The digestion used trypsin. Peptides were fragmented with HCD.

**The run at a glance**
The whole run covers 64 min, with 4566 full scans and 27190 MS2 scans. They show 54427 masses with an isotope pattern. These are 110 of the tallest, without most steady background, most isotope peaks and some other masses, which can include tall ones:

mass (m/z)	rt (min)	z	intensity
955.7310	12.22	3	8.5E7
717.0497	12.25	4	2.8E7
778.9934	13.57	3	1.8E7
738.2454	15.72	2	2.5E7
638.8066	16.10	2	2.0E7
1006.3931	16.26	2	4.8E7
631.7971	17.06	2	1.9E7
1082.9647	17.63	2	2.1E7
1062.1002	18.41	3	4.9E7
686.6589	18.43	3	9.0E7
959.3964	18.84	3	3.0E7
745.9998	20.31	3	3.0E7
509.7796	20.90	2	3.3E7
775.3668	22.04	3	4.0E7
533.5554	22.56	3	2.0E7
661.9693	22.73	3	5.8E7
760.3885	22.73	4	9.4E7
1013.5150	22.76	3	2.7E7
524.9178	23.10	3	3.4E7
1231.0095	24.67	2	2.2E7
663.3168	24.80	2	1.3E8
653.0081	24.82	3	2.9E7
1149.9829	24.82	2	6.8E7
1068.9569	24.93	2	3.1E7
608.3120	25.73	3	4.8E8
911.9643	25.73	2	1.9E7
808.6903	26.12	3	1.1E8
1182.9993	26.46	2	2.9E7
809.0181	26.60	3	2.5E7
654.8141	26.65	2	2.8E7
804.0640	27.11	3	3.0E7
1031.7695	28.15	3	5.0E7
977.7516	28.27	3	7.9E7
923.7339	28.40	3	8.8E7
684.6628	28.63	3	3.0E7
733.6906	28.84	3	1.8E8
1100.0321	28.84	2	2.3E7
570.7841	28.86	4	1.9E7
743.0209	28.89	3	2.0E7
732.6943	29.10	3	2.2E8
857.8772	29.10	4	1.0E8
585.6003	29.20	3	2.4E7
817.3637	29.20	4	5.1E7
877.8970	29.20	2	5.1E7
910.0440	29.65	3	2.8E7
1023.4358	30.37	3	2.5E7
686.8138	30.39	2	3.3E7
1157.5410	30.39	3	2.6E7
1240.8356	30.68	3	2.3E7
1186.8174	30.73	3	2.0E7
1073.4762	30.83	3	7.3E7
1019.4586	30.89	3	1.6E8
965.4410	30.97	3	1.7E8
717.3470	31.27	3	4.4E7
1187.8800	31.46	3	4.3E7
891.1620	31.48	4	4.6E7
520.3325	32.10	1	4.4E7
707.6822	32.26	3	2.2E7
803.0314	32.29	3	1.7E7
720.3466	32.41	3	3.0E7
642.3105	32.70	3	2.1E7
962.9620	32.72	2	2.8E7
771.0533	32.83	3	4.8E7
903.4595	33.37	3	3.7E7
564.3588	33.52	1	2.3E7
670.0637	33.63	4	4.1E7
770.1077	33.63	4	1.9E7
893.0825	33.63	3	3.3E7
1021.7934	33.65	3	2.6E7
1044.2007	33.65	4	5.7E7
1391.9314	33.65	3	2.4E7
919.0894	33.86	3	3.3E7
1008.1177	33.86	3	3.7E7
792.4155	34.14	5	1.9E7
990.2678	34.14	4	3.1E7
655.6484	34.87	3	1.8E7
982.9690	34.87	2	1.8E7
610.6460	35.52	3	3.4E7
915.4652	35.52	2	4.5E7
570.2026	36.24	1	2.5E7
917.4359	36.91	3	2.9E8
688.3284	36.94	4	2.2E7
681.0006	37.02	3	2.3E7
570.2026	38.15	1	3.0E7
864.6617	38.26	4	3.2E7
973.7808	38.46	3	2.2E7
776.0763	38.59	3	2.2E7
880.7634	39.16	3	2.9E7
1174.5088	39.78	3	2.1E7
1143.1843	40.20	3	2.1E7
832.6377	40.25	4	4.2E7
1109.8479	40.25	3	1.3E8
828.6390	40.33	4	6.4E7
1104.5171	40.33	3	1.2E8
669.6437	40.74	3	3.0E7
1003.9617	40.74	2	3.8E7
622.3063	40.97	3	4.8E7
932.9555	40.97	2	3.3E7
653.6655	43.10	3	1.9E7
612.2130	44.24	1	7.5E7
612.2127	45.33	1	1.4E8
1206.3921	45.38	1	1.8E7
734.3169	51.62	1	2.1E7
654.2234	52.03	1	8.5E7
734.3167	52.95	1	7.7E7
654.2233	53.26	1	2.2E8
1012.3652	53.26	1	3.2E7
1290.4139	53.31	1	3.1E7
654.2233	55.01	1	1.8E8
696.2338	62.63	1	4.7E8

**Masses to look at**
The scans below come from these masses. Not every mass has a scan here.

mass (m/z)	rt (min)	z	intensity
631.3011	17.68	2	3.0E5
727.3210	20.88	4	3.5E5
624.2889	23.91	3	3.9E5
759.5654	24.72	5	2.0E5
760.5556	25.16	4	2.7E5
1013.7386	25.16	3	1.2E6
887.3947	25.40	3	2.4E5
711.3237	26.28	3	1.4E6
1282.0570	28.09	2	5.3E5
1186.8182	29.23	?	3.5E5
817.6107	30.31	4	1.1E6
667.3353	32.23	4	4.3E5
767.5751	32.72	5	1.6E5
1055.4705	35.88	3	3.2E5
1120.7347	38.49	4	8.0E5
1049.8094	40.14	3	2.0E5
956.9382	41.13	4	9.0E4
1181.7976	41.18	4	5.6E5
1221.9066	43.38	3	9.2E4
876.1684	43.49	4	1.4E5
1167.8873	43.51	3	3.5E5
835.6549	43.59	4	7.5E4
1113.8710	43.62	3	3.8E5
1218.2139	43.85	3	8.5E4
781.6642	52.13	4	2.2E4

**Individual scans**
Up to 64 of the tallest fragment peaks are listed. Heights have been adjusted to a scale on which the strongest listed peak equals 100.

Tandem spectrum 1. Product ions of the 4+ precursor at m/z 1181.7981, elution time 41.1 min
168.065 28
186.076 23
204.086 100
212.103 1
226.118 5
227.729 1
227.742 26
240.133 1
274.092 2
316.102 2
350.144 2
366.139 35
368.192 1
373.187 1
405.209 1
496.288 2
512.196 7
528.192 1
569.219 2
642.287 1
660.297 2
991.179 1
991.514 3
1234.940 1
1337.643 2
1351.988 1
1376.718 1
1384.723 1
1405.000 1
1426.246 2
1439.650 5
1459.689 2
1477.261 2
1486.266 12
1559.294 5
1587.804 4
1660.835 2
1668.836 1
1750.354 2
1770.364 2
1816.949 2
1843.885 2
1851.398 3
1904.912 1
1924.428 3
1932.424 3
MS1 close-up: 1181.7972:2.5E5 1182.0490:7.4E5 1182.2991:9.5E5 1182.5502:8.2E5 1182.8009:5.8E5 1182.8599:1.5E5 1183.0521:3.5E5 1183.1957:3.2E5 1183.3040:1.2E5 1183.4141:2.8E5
Rank 1: unidentified

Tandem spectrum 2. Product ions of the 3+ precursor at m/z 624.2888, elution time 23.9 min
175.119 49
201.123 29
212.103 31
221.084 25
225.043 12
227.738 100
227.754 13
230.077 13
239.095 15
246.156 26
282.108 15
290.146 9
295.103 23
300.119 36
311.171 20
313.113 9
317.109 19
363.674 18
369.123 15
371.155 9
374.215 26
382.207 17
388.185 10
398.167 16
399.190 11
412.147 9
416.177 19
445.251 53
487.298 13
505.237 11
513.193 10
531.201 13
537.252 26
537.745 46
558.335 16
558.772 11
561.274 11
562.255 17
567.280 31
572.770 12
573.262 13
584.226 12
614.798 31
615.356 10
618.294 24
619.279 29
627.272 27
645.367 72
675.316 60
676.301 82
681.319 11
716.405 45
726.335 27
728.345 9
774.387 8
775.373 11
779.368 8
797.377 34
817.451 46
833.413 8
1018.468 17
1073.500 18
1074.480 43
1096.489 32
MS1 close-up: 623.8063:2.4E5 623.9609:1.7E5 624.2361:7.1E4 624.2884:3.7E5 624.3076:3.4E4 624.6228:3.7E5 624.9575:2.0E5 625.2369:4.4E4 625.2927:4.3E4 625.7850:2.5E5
Rank 1: TDGAAPNVAPSDVGGGGGTN[Deamidated]R, secure, 99%
Fragment matches: 175.119 y1 | 290.146 y2 | 505.237 y5 | 562.255 y6 | 619.279 y7 | 676.301 y8 | 775.373 y9 | 388.185 y9 2+ | 1074.480 y12 | 537.745 y12 2+ | 573.262 y13 2+ | 728.345 y16 2+ | 416.177 b5 | 627.272 b7 | 726.335 b8 | 797.377 b9 | 1096.489 b12 | 398.167 b5-H2O | 779.368 b9-H2O | 282.108 int PSD-H2O | 300.119 int PSD | 311.171 int PNV | 371.155 int APSD | 382.207 int APNV | 399.190 int PSDV

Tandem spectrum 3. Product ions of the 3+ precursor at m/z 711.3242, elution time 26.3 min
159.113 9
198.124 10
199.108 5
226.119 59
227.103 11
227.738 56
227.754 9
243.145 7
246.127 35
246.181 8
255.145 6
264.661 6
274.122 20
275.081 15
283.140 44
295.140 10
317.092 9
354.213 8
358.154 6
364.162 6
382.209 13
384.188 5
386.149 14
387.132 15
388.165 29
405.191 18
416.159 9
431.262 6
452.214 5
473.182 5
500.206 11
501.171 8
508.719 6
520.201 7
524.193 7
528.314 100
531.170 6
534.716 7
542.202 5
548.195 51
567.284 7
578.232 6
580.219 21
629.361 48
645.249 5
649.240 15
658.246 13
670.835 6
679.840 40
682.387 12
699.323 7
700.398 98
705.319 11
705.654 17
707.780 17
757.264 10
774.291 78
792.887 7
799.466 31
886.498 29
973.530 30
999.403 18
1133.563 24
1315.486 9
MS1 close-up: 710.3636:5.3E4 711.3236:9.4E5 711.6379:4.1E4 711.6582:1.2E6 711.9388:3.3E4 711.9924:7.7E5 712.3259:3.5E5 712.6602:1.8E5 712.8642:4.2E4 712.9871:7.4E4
Rank 1: C[Carbamidomethyl]LNC[Carbamidomethyl]PEPQC[Carbamidomethyl]SSVATPGQVK, secure, 99%
Fragment matches: 246.181 y2 | 431.262 y4 | 528.314 y5 | 264.661 y5 2+ | 629.361 y6 | 700.398 y7 | 799.466 y8 | 886.498 y9 | 973.530 y10 | 1133.563 y11 | 567.284 y11 2+ | 679.840 y13 2+ | 792.887 y15 2+ | 274.122 b2 | 388.165 b3 | 548.195 b4 | 645.249 b5 | 774.291 b6 | 999.403 b8 | 682.387 y7-H2O | 670.835 y13-H2O 2+ | 531.170 b4-NH3 | 757.264 b6-NH3 | 1315.486 b11-H2O | 246.127 a2 | 520.201 a4 | 705.319 prec-H2O 3+ | 705.654 prec-NH3 3+ | 198.124 int PQ-CO | 199.108 int TP | 226.119 int PQ | 227.103 int PE | 275.081 int NC[Carbamidomethyl] | 283.140 int PGQ | 382.209 int PGQV | 384.188 int TPGQ | 386.149 int PQC[Carbamidomethyl] | 387.132 int C[Carbamidomethyl]PE | 452.214 int PEPQ | 473.182 int PQC[Carbamidomethyl]S

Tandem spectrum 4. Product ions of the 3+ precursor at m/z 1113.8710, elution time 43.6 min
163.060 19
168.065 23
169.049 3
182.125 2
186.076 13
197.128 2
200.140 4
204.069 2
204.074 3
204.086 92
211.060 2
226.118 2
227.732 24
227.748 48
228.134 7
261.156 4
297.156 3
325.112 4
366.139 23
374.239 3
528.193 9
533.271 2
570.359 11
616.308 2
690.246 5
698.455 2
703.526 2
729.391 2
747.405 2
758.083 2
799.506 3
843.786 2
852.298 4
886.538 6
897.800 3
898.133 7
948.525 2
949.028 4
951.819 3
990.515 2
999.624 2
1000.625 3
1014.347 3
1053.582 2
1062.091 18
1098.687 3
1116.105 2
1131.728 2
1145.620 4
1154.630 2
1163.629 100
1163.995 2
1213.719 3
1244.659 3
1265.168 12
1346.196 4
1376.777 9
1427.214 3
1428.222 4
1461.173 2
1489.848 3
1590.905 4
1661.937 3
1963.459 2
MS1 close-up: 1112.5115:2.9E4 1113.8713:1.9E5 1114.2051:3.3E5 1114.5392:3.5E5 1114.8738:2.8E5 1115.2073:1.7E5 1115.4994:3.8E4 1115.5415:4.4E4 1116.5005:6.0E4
Rank 1: N[Glycan:HexNAc2Hex5]LSFATIYDVLSTKPVLNK, probable, 90%
Fragment matches: 261.156 y2 | 374.239 y3 | 570.359 y5 | 698.455 y6 | 799.506 y7 | 886.538 y8 | 999.624 y9 | 1098.687 y10 | 1213.719 y11 | 1376.777 y12 | 1489.848 y13 | 1590.905 y14 | 1661.937 y15 | 948.525 y17 2+ | 228.134 b2 | 533.271 b5 | 747.405 b7 | 297.156 b3-H2O | 616.308 b6-H2O | 729.391 b7-H2O | 200.140 a2 | 168.065 ox HexNAc-2H2O | 186.076 ox HexNAc-H2O | 204.086 ox HexNAc | 366.139 ox HexHexNAc | 528.193 ox Hex2HexNAc | 843.786 Y2 3+ | 897.800 Y3 3+ | 951.819 Y4 3+ | 1062.091 Y0 2+ | 1163.629 Y1 2+ | 1265.168 Y2 2+ | 1346.196 Y3 2+ | 1427.214 Y4 2+ | 197.128 int PV | 898.133 Y3 3+ iso1 | 949.028 y17 2+ iso1

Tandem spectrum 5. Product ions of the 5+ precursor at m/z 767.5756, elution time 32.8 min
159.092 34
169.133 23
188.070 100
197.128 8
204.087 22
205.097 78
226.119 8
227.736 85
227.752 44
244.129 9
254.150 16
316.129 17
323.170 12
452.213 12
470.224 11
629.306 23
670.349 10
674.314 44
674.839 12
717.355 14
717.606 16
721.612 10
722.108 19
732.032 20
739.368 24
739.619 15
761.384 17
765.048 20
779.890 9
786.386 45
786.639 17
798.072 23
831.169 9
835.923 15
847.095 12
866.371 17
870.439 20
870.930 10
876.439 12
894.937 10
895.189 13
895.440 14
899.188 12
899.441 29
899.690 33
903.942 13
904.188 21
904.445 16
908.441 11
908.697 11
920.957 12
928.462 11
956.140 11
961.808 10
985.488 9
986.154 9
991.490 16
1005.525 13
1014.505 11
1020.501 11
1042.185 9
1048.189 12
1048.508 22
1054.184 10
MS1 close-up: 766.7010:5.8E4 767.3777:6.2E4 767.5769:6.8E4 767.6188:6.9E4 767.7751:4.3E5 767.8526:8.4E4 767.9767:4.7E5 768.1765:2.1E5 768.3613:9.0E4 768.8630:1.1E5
Rank 1: RQPSIASQHHDVTNVSTPTHVVFSSSTASTPVGSEW, probable, 90%
Fragment matches: 205.097 y1 | 674.314 y6 | 1005.525 b9 | 629.306 b11 2+ | 786.386 b14 2+ | 835.923 b15 2+ | 732.032 b20 3+ | 765.048 b21 3+ | 798.072 b22 3+ | 847.095 b23 3+ | 991.490 b28 3+ | 1020.501 b29 3+ | 1054.184 b30 3+ | 316.129 y2-H2O | 870.439 b16-H2O 2+ | 870.930 b16-NH3 2+ | 920.957 b17-H2O 2+ | 226.119 int VGS-H2O | 244.129 int VGS | 254.150 int PVG | 470.224 int PVGSE | 159.092 immonium W

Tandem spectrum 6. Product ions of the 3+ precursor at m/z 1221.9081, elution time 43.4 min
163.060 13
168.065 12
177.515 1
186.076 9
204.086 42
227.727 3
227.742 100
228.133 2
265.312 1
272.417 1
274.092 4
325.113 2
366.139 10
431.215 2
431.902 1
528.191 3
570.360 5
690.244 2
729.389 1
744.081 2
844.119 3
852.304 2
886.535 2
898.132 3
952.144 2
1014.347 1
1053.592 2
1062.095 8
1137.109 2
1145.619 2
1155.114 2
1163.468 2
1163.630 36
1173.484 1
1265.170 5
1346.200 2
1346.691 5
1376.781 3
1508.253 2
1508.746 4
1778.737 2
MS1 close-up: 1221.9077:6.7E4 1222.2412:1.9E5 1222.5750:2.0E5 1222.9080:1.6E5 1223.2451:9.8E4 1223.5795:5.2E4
Rank 1: N[Glycan:HexNAc2Hex7]LSFATIYDVLSTKPVLNK, probable, 90%
Fragment matches: 570.360 y5 | 886.535 y8 | 1376.781 y12 | 228.133 b2 | 729.389 b7-H2O | 168.065 ox HexNAc-2H2O | 186.076 ox HexNAc-H2O | 204.086 ox HexNAc | 366.139 ox HexHexNAc | 528.191 ox Hex2HexNAc | 1062.095 Y0 2+ | 1163.630 Y1 2+ | 1265.170 Y2 2+ | 1346.200 Y3 2+ | 1508.253 Y5 2+ | 1346.691 Y3 2+ iso1 | 1508.746 Y5 2+ iso1

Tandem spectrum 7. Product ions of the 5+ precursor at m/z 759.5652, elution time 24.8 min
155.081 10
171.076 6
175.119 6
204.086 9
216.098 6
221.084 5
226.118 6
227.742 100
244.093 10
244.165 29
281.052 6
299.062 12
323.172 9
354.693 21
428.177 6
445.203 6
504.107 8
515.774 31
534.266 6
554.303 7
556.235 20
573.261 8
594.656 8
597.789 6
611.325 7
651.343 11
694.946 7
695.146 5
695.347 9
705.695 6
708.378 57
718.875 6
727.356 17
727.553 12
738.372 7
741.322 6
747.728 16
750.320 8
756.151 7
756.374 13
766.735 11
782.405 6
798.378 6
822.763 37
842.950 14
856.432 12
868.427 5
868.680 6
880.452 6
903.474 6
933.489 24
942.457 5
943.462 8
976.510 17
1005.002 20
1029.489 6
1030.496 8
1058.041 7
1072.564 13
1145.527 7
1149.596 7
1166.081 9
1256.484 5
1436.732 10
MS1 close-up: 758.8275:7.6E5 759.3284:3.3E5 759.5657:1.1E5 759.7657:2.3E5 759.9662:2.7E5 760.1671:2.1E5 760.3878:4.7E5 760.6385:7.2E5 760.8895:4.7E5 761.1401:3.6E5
Rank 1: SSSETASSGLTTKASSEAN[Deamidated]ISSSVSKNSSSSGTSLLMPK, uncertain, 50% / SSSETASSGLTTKASSEANISSSVSKNSSSSGTSLLMPK isolated at M+1, outside chance, 5%
A deamidated peptide is hard to tell from a heavier isotope of the unmodified one.
Fragment matches (top candidate): 244.165 y2 | 1436.732 y14 | 718.875 y14 2+ | 942.457 y19 2+ | 244.093 b3-H2O | 756.151 prec-NH3 5+

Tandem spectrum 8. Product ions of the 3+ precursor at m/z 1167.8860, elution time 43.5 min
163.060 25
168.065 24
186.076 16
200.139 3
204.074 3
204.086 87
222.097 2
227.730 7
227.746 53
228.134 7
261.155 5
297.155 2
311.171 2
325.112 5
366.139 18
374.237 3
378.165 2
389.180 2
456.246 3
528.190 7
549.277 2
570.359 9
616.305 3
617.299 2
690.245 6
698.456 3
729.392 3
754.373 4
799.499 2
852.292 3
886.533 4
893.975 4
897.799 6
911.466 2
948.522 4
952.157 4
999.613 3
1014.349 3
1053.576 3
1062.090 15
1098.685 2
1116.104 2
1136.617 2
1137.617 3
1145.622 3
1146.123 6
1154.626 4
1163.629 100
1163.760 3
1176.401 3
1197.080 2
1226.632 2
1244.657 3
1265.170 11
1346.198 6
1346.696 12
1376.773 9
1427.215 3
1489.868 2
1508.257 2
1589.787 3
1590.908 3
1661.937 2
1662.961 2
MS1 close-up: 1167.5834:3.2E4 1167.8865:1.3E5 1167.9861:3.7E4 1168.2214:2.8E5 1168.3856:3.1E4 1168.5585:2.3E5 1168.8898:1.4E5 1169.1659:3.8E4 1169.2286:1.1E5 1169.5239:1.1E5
Rank 1: N[Glycan:HexNAc2Hex6]LSFATIYDVLSTKPVLNK, probable, 90%
Fragment matches: 261.155 y2 | 374.237 y3 | 570.359 y5 | 698.456 y6 | 799.499 y7 | 886.533 y8 | 999.613 y9 | 1098.685 y10 | 1376.773 y12 | 1489.868 y13 | 1590.908 y14 | 1661.937 y15 | 948.522 y17 2+ | 228.134 b2 | 297.155 b3-H2O | 616.305 b6-H2O | 617.299 b6-NH3 | 729.392 b7-H2O | 200.139 a2 | 168.065 ox HexNAc-2H2O | 186.076 ox HexNAc-H2O | 204.086 ox HexNAc | 366.139 ox HexHexNAc | 528.190 ox Hex2HexNAc | 897.799 Y3 3+ | 1062.090 Y0 2+ | 1163.629 Y1 2+ | 1265.170 Y2 2+ | 1346.198 Y3 2+ | 1427.215 Y4 2+ | 1508.257 Y5 2+ | 378.165 int YDV | 1346.696 Y3 2+ iso1

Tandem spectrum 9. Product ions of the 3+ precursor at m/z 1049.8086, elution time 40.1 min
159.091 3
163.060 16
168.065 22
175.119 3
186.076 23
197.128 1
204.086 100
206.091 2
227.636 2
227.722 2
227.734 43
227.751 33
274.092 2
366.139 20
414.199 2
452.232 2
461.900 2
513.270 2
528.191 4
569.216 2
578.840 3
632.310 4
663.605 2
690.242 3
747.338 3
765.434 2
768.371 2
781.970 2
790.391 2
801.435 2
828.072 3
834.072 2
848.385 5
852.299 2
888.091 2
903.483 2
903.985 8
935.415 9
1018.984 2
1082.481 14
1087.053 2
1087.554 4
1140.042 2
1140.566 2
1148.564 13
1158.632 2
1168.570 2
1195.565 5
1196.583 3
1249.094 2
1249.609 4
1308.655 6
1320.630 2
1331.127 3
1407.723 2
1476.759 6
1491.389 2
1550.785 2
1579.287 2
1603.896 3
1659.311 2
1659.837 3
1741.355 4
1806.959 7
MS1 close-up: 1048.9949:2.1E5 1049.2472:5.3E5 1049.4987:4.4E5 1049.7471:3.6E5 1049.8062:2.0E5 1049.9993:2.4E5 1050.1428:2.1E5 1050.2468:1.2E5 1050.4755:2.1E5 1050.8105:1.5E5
Rank 1: GLWN[Glycan:HexNAc2Hex4]NTVLIFSTDNGGQTR, probable, 90%
Fragment matches: 175.119 y1 | 632.310 y6 | 747.338 y7 | 848.385 y8 | 935.415 y9 | 1082.481 y10 | 1195.565 y11 | 1308.655 y12 | 1407.723 y13 | 1158.632 b10 | 768.371 b7-NH3 | 168.065 ox HexNAc-2H2O | 186.076 ox HexNAc-H2O | 204.086 ox HexNAc | 366.139 ox HexHexNAc | 528.191 ox Hex2HexNAc | 1148.564 Y1 2+ | 1331.127 Y3 2+ | 159.091 immonium W

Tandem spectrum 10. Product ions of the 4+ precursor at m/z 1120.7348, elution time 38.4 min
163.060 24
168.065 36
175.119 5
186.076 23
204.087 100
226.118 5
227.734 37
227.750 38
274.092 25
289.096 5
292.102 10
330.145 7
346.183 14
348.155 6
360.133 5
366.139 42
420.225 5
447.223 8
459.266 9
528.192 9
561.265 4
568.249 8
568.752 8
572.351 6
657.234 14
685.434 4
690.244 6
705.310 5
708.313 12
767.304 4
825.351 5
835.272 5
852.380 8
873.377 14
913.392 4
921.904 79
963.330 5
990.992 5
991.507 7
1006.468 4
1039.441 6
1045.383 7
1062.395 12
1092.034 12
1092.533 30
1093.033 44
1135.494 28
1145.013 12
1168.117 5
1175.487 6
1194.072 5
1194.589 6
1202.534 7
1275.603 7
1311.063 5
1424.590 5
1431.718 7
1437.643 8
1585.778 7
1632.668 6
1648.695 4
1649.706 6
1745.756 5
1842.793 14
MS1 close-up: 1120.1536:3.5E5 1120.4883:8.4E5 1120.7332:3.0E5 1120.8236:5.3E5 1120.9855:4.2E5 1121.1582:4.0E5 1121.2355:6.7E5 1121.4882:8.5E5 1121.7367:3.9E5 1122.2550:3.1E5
Rank 1: QC[Carbamidomethyl]AC[Carbamidomethyl]AEDQVLDADGVTC[Carbamidomethyl]LANPSYVPPPQC[Carbamidomethyl]QPGEFAC[Carbamidomethyl]ANNR, probable, 90%
Fragment matches: 175.119 y1 | 705.310 y6 | 852.380 y7 | 1135.494 y10 | 568.249 y10 2+ | 1648.695 y14 | 1745.756 y15 | 873.377 y15 2+ | 1842.793 y16 | 921.904 y16 2+ | 1145.013 y20 2+ | 289.096 b2 | 360.133 b3 | 835.272 b7 | 963.330 b8 | 1062.395 b9 | 1175.487 b10 | 1632.668 b15 | 913.392 y16-NH3 2+ | 330.145 int PSY-H2O | 348.155 int PSY | 420.225 int PPPQ | 447.223 int PSYV | 708.313 int PPPQC[Carbamidomethyl]Q | 568.752 y10 2+ iso1 | 1649.706 y14 iso1

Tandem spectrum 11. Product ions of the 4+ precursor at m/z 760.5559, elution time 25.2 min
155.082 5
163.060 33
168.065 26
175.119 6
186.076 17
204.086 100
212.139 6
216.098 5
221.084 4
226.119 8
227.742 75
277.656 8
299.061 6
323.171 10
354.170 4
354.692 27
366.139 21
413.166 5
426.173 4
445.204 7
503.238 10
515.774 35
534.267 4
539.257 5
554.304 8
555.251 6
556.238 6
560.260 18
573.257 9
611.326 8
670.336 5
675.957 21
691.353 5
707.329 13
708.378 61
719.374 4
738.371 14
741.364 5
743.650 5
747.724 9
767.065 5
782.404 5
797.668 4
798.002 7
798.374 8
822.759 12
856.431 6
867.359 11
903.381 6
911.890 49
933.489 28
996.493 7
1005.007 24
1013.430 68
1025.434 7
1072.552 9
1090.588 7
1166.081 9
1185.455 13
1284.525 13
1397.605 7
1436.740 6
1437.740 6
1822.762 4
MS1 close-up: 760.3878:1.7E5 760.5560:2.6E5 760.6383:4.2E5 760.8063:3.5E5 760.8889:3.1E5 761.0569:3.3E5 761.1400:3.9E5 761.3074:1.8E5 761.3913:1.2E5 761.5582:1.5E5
Rank 1: N[Glycan:HexNAc2Hex5]SSHLVC[Carbamidomethyl]SAC[Carbamidomethyl]FGPC[Carbamidomethyl]AR, probable, 90%
Fragment matches: 175.119 y1 | 503.238 y4 | 560.260 y5 | 707.329 y6 | 354.170 y6 2+ | 867.359 y7 | 1025.434 y9 | 1185.455 y10 | 1284.525 y11 | 1397.605 y12 | 426.173 b4 | 539.257 b5 | 168.065 ox HexNAc-2H2O | 186.076 ox HexNAc-H2O | 204.086 ox HexNAc | 366.139 ox HexHexNAc | 675.957 Y1 3+ | 743.650 Y2 3+ | 797.668 Y3 3+ | 911.890 Y0 2+ | 1013.430 Y1 2+ | 1822.762 Y0 | 155.082 int GP | 798.002 Y3 3+ iso1

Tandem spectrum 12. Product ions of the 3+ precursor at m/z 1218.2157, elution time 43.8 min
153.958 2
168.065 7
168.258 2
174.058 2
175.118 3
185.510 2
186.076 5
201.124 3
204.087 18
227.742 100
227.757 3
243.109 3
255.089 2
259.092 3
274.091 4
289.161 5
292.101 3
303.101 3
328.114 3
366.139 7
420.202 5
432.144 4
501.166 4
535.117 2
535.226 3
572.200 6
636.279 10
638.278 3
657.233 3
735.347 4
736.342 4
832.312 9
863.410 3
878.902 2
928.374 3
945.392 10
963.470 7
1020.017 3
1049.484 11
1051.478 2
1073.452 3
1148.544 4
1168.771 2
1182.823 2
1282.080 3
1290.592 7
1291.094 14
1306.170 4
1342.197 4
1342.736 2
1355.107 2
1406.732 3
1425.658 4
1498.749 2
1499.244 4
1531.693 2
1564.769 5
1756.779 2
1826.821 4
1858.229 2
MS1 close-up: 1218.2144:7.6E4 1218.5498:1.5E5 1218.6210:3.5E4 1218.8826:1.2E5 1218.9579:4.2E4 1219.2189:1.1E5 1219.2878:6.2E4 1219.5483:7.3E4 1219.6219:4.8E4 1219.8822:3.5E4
Rank 1: [Acetyl]-MEESANQLQPLSDNQVANSEGGYVWQVTDMNR, secure, 99%
Fragment matches: 175.118 y1 | 289.161 y2 | 420.202 y3 | 535.226 y4 | 636.279 y5 | 735.347 y6 | 863.410 y7 | 1049.484 y8 | 1148.544 y9 | 1425.658 y12 | 1290.592 y23 2+ | 174.058 b1 | 303.101 b2 | 432.144 b3 | 832.312 b7 | 945.392 b8 | 1073.452 b9 | 1826.821 b16 | 1282.080 y23-NH3 2+ | 501.166 b4-H2O | 572.200 b5-H2O | 928.374 b8-NH3 | 1291.094 y23 2+ iso1

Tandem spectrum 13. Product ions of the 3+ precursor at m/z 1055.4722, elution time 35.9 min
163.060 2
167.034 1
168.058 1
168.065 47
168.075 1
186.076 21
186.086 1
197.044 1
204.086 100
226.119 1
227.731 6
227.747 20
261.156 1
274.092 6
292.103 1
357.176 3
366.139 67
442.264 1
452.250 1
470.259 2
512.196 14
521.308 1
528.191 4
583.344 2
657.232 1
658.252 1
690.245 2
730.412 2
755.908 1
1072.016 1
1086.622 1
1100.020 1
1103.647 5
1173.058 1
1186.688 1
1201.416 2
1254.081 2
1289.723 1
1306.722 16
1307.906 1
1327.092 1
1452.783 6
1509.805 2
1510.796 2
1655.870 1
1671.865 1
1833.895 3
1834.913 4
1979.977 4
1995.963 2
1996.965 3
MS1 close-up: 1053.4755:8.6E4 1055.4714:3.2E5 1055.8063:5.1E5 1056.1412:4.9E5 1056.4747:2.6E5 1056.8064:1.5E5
Rank 1: ELNILFLN[Glycan:HexNAc4Hex5Fuc1NeuAc1]K isolated at M+1, probable, 90%
Fragment matches: 261.156 y2 | 521.308 y4 | 357.176 b3 | 470.259 b4 | 583.344 b5 | 730.412 b6 | 452.250 b4-H2O | 442.264 a4 | 168.065 ox HexNAc-2H2O | 186.076 ox HexNAc-H2O | 204.086 ox HexNAc | 274.092 ox NeuAc-H2O | 292.103 ox NeuAc | 366.139 ox HexHexNAc | 512.196 ox HexHexNAcFuc | 528.191 ox Hex2HexNAc | 657.232 ox HexHexNAcNeuAc | 1103.647 Y0 | 1306.722 Y1 | 1452.783 Y1+Fuc | 1509.805 Y2 | 1655.870 Y2+Fuc | 1671.865 Y3 | 1833.895 Y4 | 1995.963 Y5 | 1510.796 Y2 iso1 | 1834.913 Y4 iso1 | 1996.965 Y5 iso1

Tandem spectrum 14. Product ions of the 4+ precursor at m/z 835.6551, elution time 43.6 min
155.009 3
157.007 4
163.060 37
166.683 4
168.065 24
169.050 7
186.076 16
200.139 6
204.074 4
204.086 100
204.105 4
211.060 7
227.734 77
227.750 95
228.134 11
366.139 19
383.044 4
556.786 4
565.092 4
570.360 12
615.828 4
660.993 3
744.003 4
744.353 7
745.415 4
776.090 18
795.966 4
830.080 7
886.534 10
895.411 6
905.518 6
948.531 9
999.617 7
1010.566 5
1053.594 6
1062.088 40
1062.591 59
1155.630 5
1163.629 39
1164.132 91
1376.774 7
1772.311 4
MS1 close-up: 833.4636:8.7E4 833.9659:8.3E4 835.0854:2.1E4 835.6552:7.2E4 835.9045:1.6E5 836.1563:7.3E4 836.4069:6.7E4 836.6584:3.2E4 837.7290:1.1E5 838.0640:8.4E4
Rank 1: N[Glycan:HexNAc2Hex5]LSFATIYDVLSTKPVLNK, probable, 90%
Fragment matches: 570.360 y5 | 886.534 y8 | 999.617 y9 | 1376.774 y12 | 795.966 y14 2+ | 948.531 y17 2+ | 228.134 b2 | 200.139 a2 | 168.065 ox HexNAc-2H2O | 186.076 ox HexNAc-H2O | 204.086 ox HexNAc | 366.139 ox HexHexNAc | 776.090 Y1 3+ | 1062.088 Y0 2+ | 1163.629 Y1 2+ | 1062.591 Y0 2+ iso1 | 1164.132 Y1 2+ iso1

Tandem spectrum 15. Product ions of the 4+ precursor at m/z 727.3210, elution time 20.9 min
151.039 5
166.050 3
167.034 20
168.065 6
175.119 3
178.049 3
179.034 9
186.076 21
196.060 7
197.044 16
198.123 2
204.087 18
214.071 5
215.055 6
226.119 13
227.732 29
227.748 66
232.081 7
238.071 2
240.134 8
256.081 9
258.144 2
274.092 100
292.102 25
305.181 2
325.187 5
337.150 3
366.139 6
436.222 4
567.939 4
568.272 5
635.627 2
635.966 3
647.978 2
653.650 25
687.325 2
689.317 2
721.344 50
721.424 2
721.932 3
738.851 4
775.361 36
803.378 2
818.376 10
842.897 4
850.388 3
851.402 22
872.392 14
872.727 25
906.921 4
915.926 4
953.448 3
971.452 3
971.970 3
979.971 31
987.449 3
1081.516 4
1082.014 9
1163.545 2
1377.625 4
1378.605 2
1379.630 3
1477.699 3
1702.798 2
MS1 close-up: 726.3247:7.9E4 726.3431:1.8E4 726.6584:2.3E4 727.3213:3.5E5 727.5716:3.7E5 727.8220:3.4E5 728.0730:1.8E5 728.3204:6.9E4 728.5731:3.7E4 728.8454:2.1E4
Rank 1: KEPQVSTTTHYNHMGTK + O-linked sugar of composition HexNAc1Hex1NeuAc2 (+947.323 Da) (site open), probable, 90%
Fragment matches: 305.181 y3 | 436.222 y4 | 687.325 y6 | 850.388 y7 | 987.449 y8 | 1377.625 y12 | 689.317 y12 2+ | 738.851 y13 2+ | 851.402 y15 2+ | 567.939 y15 3+ | 915.926 y16 2+ | 258.144 b2 | 906.921 b16 2+ | 842.897 y15-NH3 2+ | 240.134 b2-H2O | 168.065 ox HexNAc-2H2O | 186.076 ox HexNAc-H2O | 204.087 ox HexNAc | 274.092 ox NeuAc-H2O | 292.102 ox NeuAc | 366.139 ox HexHexNAc | 653.650 Y0 3+ | 721.344 Y1 3+ | 979.971 Y0 2+ | 1081.516 Y1 2+ | 198.123 int PQ-CO | 226.119 int PQ | 325.187 int PQV | 568.272 y15 3+ iso1 | 1082.014 Y1 2+ iso1

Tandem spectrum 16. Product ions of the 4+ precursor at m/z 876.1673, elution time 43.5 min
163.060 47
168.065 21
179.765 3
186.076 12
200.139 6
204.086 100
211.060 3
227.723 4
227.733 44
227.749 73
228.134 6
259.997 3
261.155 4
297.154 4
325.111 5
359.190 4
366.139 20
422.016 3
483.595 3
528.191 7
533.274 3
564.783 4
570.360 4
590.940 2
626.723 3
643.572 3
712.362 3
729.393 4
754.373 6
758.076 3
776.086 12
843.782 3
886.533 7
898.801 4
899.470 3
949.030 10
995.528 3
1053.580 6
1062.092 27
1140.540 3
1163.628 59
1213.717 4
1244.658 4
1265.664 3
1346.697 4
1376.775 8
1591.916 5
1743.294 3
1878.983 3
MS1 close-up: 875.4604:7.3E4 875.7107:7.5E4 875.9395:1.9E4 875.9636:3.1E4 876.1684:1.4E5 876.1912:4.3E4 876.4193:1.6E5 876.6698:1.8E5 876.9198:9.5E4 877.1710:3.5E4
Rank 1: N[Glycan:HexNAc2Hex6]LSFATIYDVLSTKPVLNK, probable, 90%
Fragment matches: 261.155 y2 | 570.360 y5 | 886.533 y8 | 1213.717 y11 | 1376.775 y12 | 228.134 b2 | 533.274 b5 | 297.154 b3-H2O | 729.393 b7-H2O | 200.139 a2 | 168.065 ox HexNAc-2H2O | 186.076 ox HexNAc-H2O | 204.086 ox HexNAc | 366.139 ox HexHexNAc | 528.191 ox Hex2HexNAc | 776.086 Y1 3+ | 843.782 Y2 3+ | 1062.092 Y0 2+ | 1163.628 Y1 2+

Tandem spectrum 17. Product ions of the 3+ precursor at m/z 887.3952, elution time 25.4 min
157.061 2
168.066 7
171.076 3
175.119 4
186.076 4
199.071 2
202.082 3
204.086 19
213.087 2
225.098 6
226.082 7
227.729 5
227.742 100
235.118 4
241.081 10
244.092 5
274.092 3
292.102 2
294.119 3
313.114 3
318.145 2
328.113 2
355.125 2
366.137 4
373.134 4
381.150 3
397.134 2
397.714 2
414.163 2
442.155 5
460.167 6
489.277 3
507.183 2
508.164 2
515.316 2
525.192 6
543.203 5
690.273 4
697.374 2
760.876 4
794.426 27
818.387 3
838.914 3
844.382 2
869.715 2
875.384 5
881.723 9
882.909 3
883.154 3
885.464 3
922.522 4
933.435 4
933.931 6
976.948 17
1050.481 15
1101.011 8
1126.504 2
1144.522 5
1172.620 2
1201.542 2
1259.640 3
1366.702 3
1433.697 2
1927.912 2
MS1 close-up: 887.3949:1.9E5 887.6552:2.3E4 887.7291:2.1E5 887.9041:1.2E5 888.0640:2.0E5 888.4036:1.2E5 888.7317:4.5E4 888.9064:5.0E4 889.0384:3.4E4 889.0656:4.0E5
Rank 1: [Acetyl]-SENSTFSTEDSSSSSYKPHASNLR, secure, 99%
Fragment matches: 175.119 y1 | 489.277 y4 | 697.374 y6 | 794.426 y7 | 397.714 y7 2+ | 922.522 y8 | 1172.620 y10 | 1259.640 y11 | 1433.697 y13 | 760.876 y14 2+ | 818.387 y15 2+ | 882.909 y16 2+ | 933.435 y17 2+ | 976.948 y18 2+ | 1050.481 y19 2+ | 1101.011 y20 2+ | 1144.522 y21 2+ | 1201.542 y22 2+ | 844.382 y23 3+ | 373.134 b3 | 460.167 b4 | 241.081 b2-H2O | 355.125 b3-H2O | 442.155 b4-H2O | 543.203 b5-H2O | 690.273 b6-H2O | 881.723 prec-NH3 3+ | 933.931 y17 2+ iso1

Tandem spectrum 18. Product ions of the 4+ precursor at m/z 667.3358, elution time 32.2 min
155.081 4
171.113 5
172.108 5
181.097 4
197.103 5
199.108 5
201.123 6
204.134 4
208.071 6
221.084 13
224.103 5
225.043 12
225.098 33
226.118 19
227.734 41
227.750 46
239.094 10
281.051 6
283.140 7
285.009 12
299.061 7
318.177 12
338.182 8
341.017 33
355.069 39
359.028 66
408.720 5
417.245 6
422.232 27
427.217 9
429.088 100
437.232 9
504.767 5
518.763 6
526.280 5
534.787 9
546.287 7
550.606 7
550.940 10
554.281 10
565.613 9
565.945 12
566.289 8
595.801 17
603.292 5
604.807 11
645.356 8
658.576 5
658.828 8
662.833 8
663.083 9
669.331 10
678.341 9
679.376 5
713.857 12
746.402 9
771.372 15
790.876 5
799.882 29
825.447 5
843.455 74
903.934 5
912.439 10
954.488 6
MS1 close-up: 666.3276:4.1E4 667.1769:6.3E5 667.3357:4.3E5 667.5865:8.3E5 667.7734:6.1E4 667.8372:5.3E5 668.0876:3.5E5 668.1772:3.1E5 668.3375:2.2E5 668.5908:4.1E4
Rank 1: SHIEVIHGYATFADGPQPTVEVNGK, secure, 99%
Fragment matches: 204.134 y2 | 318.177 y3 | 417.245 y4 | 546.287 y5 | 645.356 y6 | 746.402 y7 | 843.455 y8 | 422.232 y8 2+ | 534.787 y10 2+ | 225.098 b2 | 338.182 b3 | 566.289 b5 | 679.376 b6 | 408.720 b7 2+ | 437.232 b8 2+ | 518.763 b9 2+ | 554.281 b10 2+ | 604.807 b11 2+ | 678.341 b12 2+ | 713.857 b13 2+ | 771.372 b14 2+ | 799.882 b15 2+ | 565.945 b16 3+ | 912.439 b17 2+ | 825.447 y8-H2O | 954.488 y9-NH3 | 595.801 b11-H2O 2+ | 669.331 b12-H2O 2+ | 790.876 b15-H2O 2+ | 197.103 a2 | 662.833 prec-H2O 4+ | 663.083 prec-NH3 4+ | 155.081 int GP | 171.113 int PT-CO | 181.097 int PT-H2O | 199.108 int PT | 201.123 int TV | 226.118 int PQ | 283.140 int GPQ | 427.217 int PTVE

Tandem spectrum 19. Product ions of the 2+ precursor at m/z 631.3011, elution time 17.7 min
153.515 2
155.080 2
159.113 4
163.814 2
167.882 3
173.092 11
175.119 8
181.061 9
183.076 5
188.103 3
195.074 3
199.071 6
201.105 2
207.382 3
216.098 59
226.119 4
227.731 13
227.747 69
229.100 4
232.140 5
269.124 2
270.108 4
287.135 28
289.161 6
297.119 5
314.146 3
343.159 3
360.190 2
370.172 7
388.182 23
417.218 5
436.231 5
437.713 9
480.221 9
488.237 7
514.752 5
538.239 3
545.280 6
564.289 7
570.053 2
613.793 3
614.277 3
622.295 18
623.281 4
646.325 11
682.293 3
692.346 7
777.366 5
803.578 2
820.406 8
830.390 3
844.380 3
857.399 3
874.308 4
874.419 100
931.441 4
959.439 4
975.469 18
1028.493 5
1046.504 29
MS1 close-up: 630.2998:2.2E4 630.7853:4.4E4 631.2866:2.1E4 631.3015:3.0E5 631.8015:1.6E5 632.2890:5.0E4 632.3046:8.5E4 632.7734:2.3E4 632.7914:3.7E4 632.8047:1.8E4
Rank 1: SQATPMTQGQGR, secure, 99%
Fragment matches: 175.119 y1 | 232.140 y2 | 417.218 y4 | 545.280 y5 | 646.325 y6 | 777.366 y7 | 874.419 y8 | 437.713 y8 2+ | 975.469 y9 | 488.237 y9 2+ | 1046.504 y10 | 216.098 b2 | 287.135 b3 | 388.182 b4 | 857.399 y8-NH3 | 1028.493 y10-H2O | 514.752 y10-H2O 2+ | 199.071 b2-NH3 | 269.124 b3-H2O | 270.108 b3-NH3 | 370.172 b4-H2O | 188.103 a2 | 360.190 a4 | 622.295 prec-H2O 2+ | 155.080 int AT-H2O | 173.092 int AT | 201.105 int PM-CO | 229.100 int PM | 314.146 int QGQ

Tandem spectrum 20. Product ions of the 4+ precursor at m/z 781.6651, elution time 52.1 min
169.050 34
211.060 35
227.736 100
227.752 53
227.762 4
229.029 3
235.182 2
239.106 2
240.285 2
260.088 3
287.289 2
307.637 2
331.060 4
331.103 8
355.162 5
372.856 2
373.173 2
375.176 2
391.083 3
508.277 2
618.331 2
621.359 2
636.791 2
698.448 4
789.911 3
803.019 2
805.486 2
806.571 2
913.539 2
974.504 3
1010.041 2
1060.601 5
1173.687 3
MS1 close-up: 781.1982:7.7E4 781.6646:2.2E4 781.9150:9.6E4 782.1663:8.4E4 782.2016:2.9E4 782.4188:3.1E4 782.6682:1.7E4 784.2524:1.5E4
Rank 1: DGSIPLPAEILAGGC[Carbamidomethyl]AGGSQVIFTNPLEIVK, uncertain, 60%
Fragment matches: 698.448 y6 | 913.539 y8 | 1060.601 y9 | 1173.687 y10 | 260.088 b3 | 373.173 b4 | 355.162 b4-H2O

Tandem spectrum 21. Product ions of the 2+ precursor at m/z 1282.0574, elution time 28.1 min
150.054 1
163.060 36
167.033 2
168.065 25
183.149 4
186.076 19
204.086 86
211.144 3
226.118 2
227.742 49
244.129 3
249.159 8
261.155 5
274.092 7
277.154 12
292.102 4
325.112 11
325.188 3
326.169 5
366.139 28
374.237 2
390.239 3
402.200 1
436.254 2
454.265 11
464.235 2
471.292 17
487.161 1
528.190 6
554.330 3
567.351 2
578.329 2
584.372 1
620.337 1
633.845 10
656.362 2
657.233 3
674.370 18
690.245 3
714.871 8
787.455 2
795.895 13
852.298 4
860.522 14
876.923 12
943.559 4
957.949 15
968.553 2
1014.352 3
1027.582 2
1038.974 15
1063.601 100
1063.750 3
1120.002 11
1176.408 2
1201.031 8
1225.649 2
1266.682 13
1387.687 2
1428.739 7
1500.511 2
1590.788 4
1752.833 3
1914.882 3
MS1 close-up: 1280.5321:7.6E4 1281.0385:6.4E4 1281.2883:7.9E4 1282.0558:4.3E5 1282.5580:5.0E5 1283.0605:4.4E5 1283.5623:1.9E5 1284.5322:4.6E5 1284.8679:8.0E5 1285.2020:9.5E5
Rank 1: none found

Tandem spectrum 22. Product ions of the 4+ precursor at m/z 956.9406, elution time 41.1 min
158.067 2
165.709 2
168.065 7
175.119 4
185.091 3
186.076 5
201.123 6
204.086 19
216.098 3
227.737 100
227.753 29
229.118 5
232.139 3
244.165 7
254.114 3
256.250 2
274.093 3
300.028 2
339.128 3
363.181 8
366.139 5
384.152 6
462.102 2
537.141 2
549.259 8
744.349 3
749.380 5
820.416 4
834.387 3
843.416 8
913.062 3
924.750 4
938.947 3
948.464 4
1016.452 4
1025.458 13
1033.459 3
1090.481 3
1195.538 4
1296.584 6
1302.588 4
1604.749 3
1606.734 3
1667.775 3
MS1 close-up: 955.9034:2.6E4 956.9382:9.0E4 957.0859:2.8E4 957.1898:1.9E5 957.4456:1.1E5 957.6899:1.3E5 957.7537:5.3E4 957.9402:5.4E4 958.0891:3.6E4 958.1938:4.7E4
Rank 1: DITSQAAGVLAQSSTSEEPDGNPSSVTSC[Carbamidomethyl]QASLWMGR, probable, 90%
Fragment matches: 175.119 y1 | 232.139 y2 | 363.181 y3 | 549.259 y4 | 749.380 y6 | 820.416 y7 | 948.464 y8 | 1195.538 y10 | 1296.584 y11 | 1025.458 y19 2+ | 229.118 b2 | 744.349 b8 | 843.416 b9 | 1090.481 y9-H2O | 1016.452 y19-H2O 2+ | 201.123 a2 | 384.152 int PDGN

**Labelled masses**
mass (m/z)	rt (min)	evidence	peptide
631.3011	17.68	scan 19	SQATPMTQGQGR
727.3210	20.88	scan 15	KEPQVSTTTHYNHMGTK + O-linked sugar of composition HexNAc1Hex1NeuAc2 (+947.323 Da) (site open)
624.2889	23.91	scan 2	TDGAAPNVAPSDVGGGGGTN[Deamidated]R
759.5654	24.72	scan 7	SSSETASSGLTTKASSEAN[Deamidated]ISSSVSKNSSSSGTSLLMPK (uncertain)
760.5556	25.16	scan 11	N[Glycan:HexNAc2Hex5]SSHLVC[Carbamidomethyl]SAC[Carbamidomethyl]FGPC[Carbamidomethyl]AR
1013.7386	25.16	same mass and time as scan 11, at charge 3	N[Glycan:HexNAc2Hex5]SSHLVC[Carbamidomethyl]SAC[Carbamidomethyl]FGPC[Carbamidomethyl]AR
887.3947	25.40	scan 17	[Acetyl]-SENSTFSTEDSSSSSYKPHASNLR
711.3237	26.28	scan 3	C[Carbamidomethyl]LNC[Carbamidomethyl]PEPQC[Carbamidomethyl]SSVATPGQVK
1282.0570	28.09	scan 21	unassigned
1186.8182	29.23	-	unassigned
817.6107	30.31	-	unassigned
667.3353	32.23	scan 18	SHIEVIHGYATFADGPQPTVEVNGK
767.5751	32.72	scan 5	RQPSIASQHHDVTNVSTPTHVVFSSSTASTPVGSEW
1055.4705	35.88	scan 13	ELNILFLN[Glycan:HexNAc4Hex5Fuc1NeuAc1]K isolated at M+1
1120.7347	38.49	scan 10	QC[Carbamidomethyl]AC[Carbamidomethyl]AEDQVLDADGVTC[Carbamidomethyl]LANPSYVPPPQC[Carbamidomethyl]QPGEFAC[Carbamidomethyl]ANNR
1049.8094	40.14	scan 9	GLWN[Glycan:HexNAc2Hex4]NTVLIFSTDNGGQTR
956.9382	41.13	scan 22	DITSQAAGVLAQSSTSEEPDGNPSSVTSC[Carbamidomethyl]QASLWMGR
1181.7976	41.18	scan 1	unassigned
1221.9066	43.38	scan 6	N[Glycan:HexNAc2Hex7]LSFATIYDVLSTKPVLNK
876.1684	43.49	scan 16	N[Glycan:HexNAc2Hex6]LSFATIYDVLSTKPVLNK
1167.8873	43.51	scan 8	N[Glycan:HexNAc2Hex6]LSFATIYDVLSTKPVLNK
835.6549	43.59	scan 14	N[Glycan:HexNAc2Hex5]LSFATIYDVLSTKPVLNK
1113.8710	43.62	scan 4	N[Glycan:HexNAc2Hex5]LSFATIYDVLSTKPVLNK
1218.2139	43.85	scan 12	[Acetyl]-MEESANQLQPLSDNQVANSEGGYVWQVTDMNR
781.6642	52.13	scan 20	DGSIPLPAEILAGGC[Carbamidomethyl]AGGSQVIFTNPLEIVK (uncertain)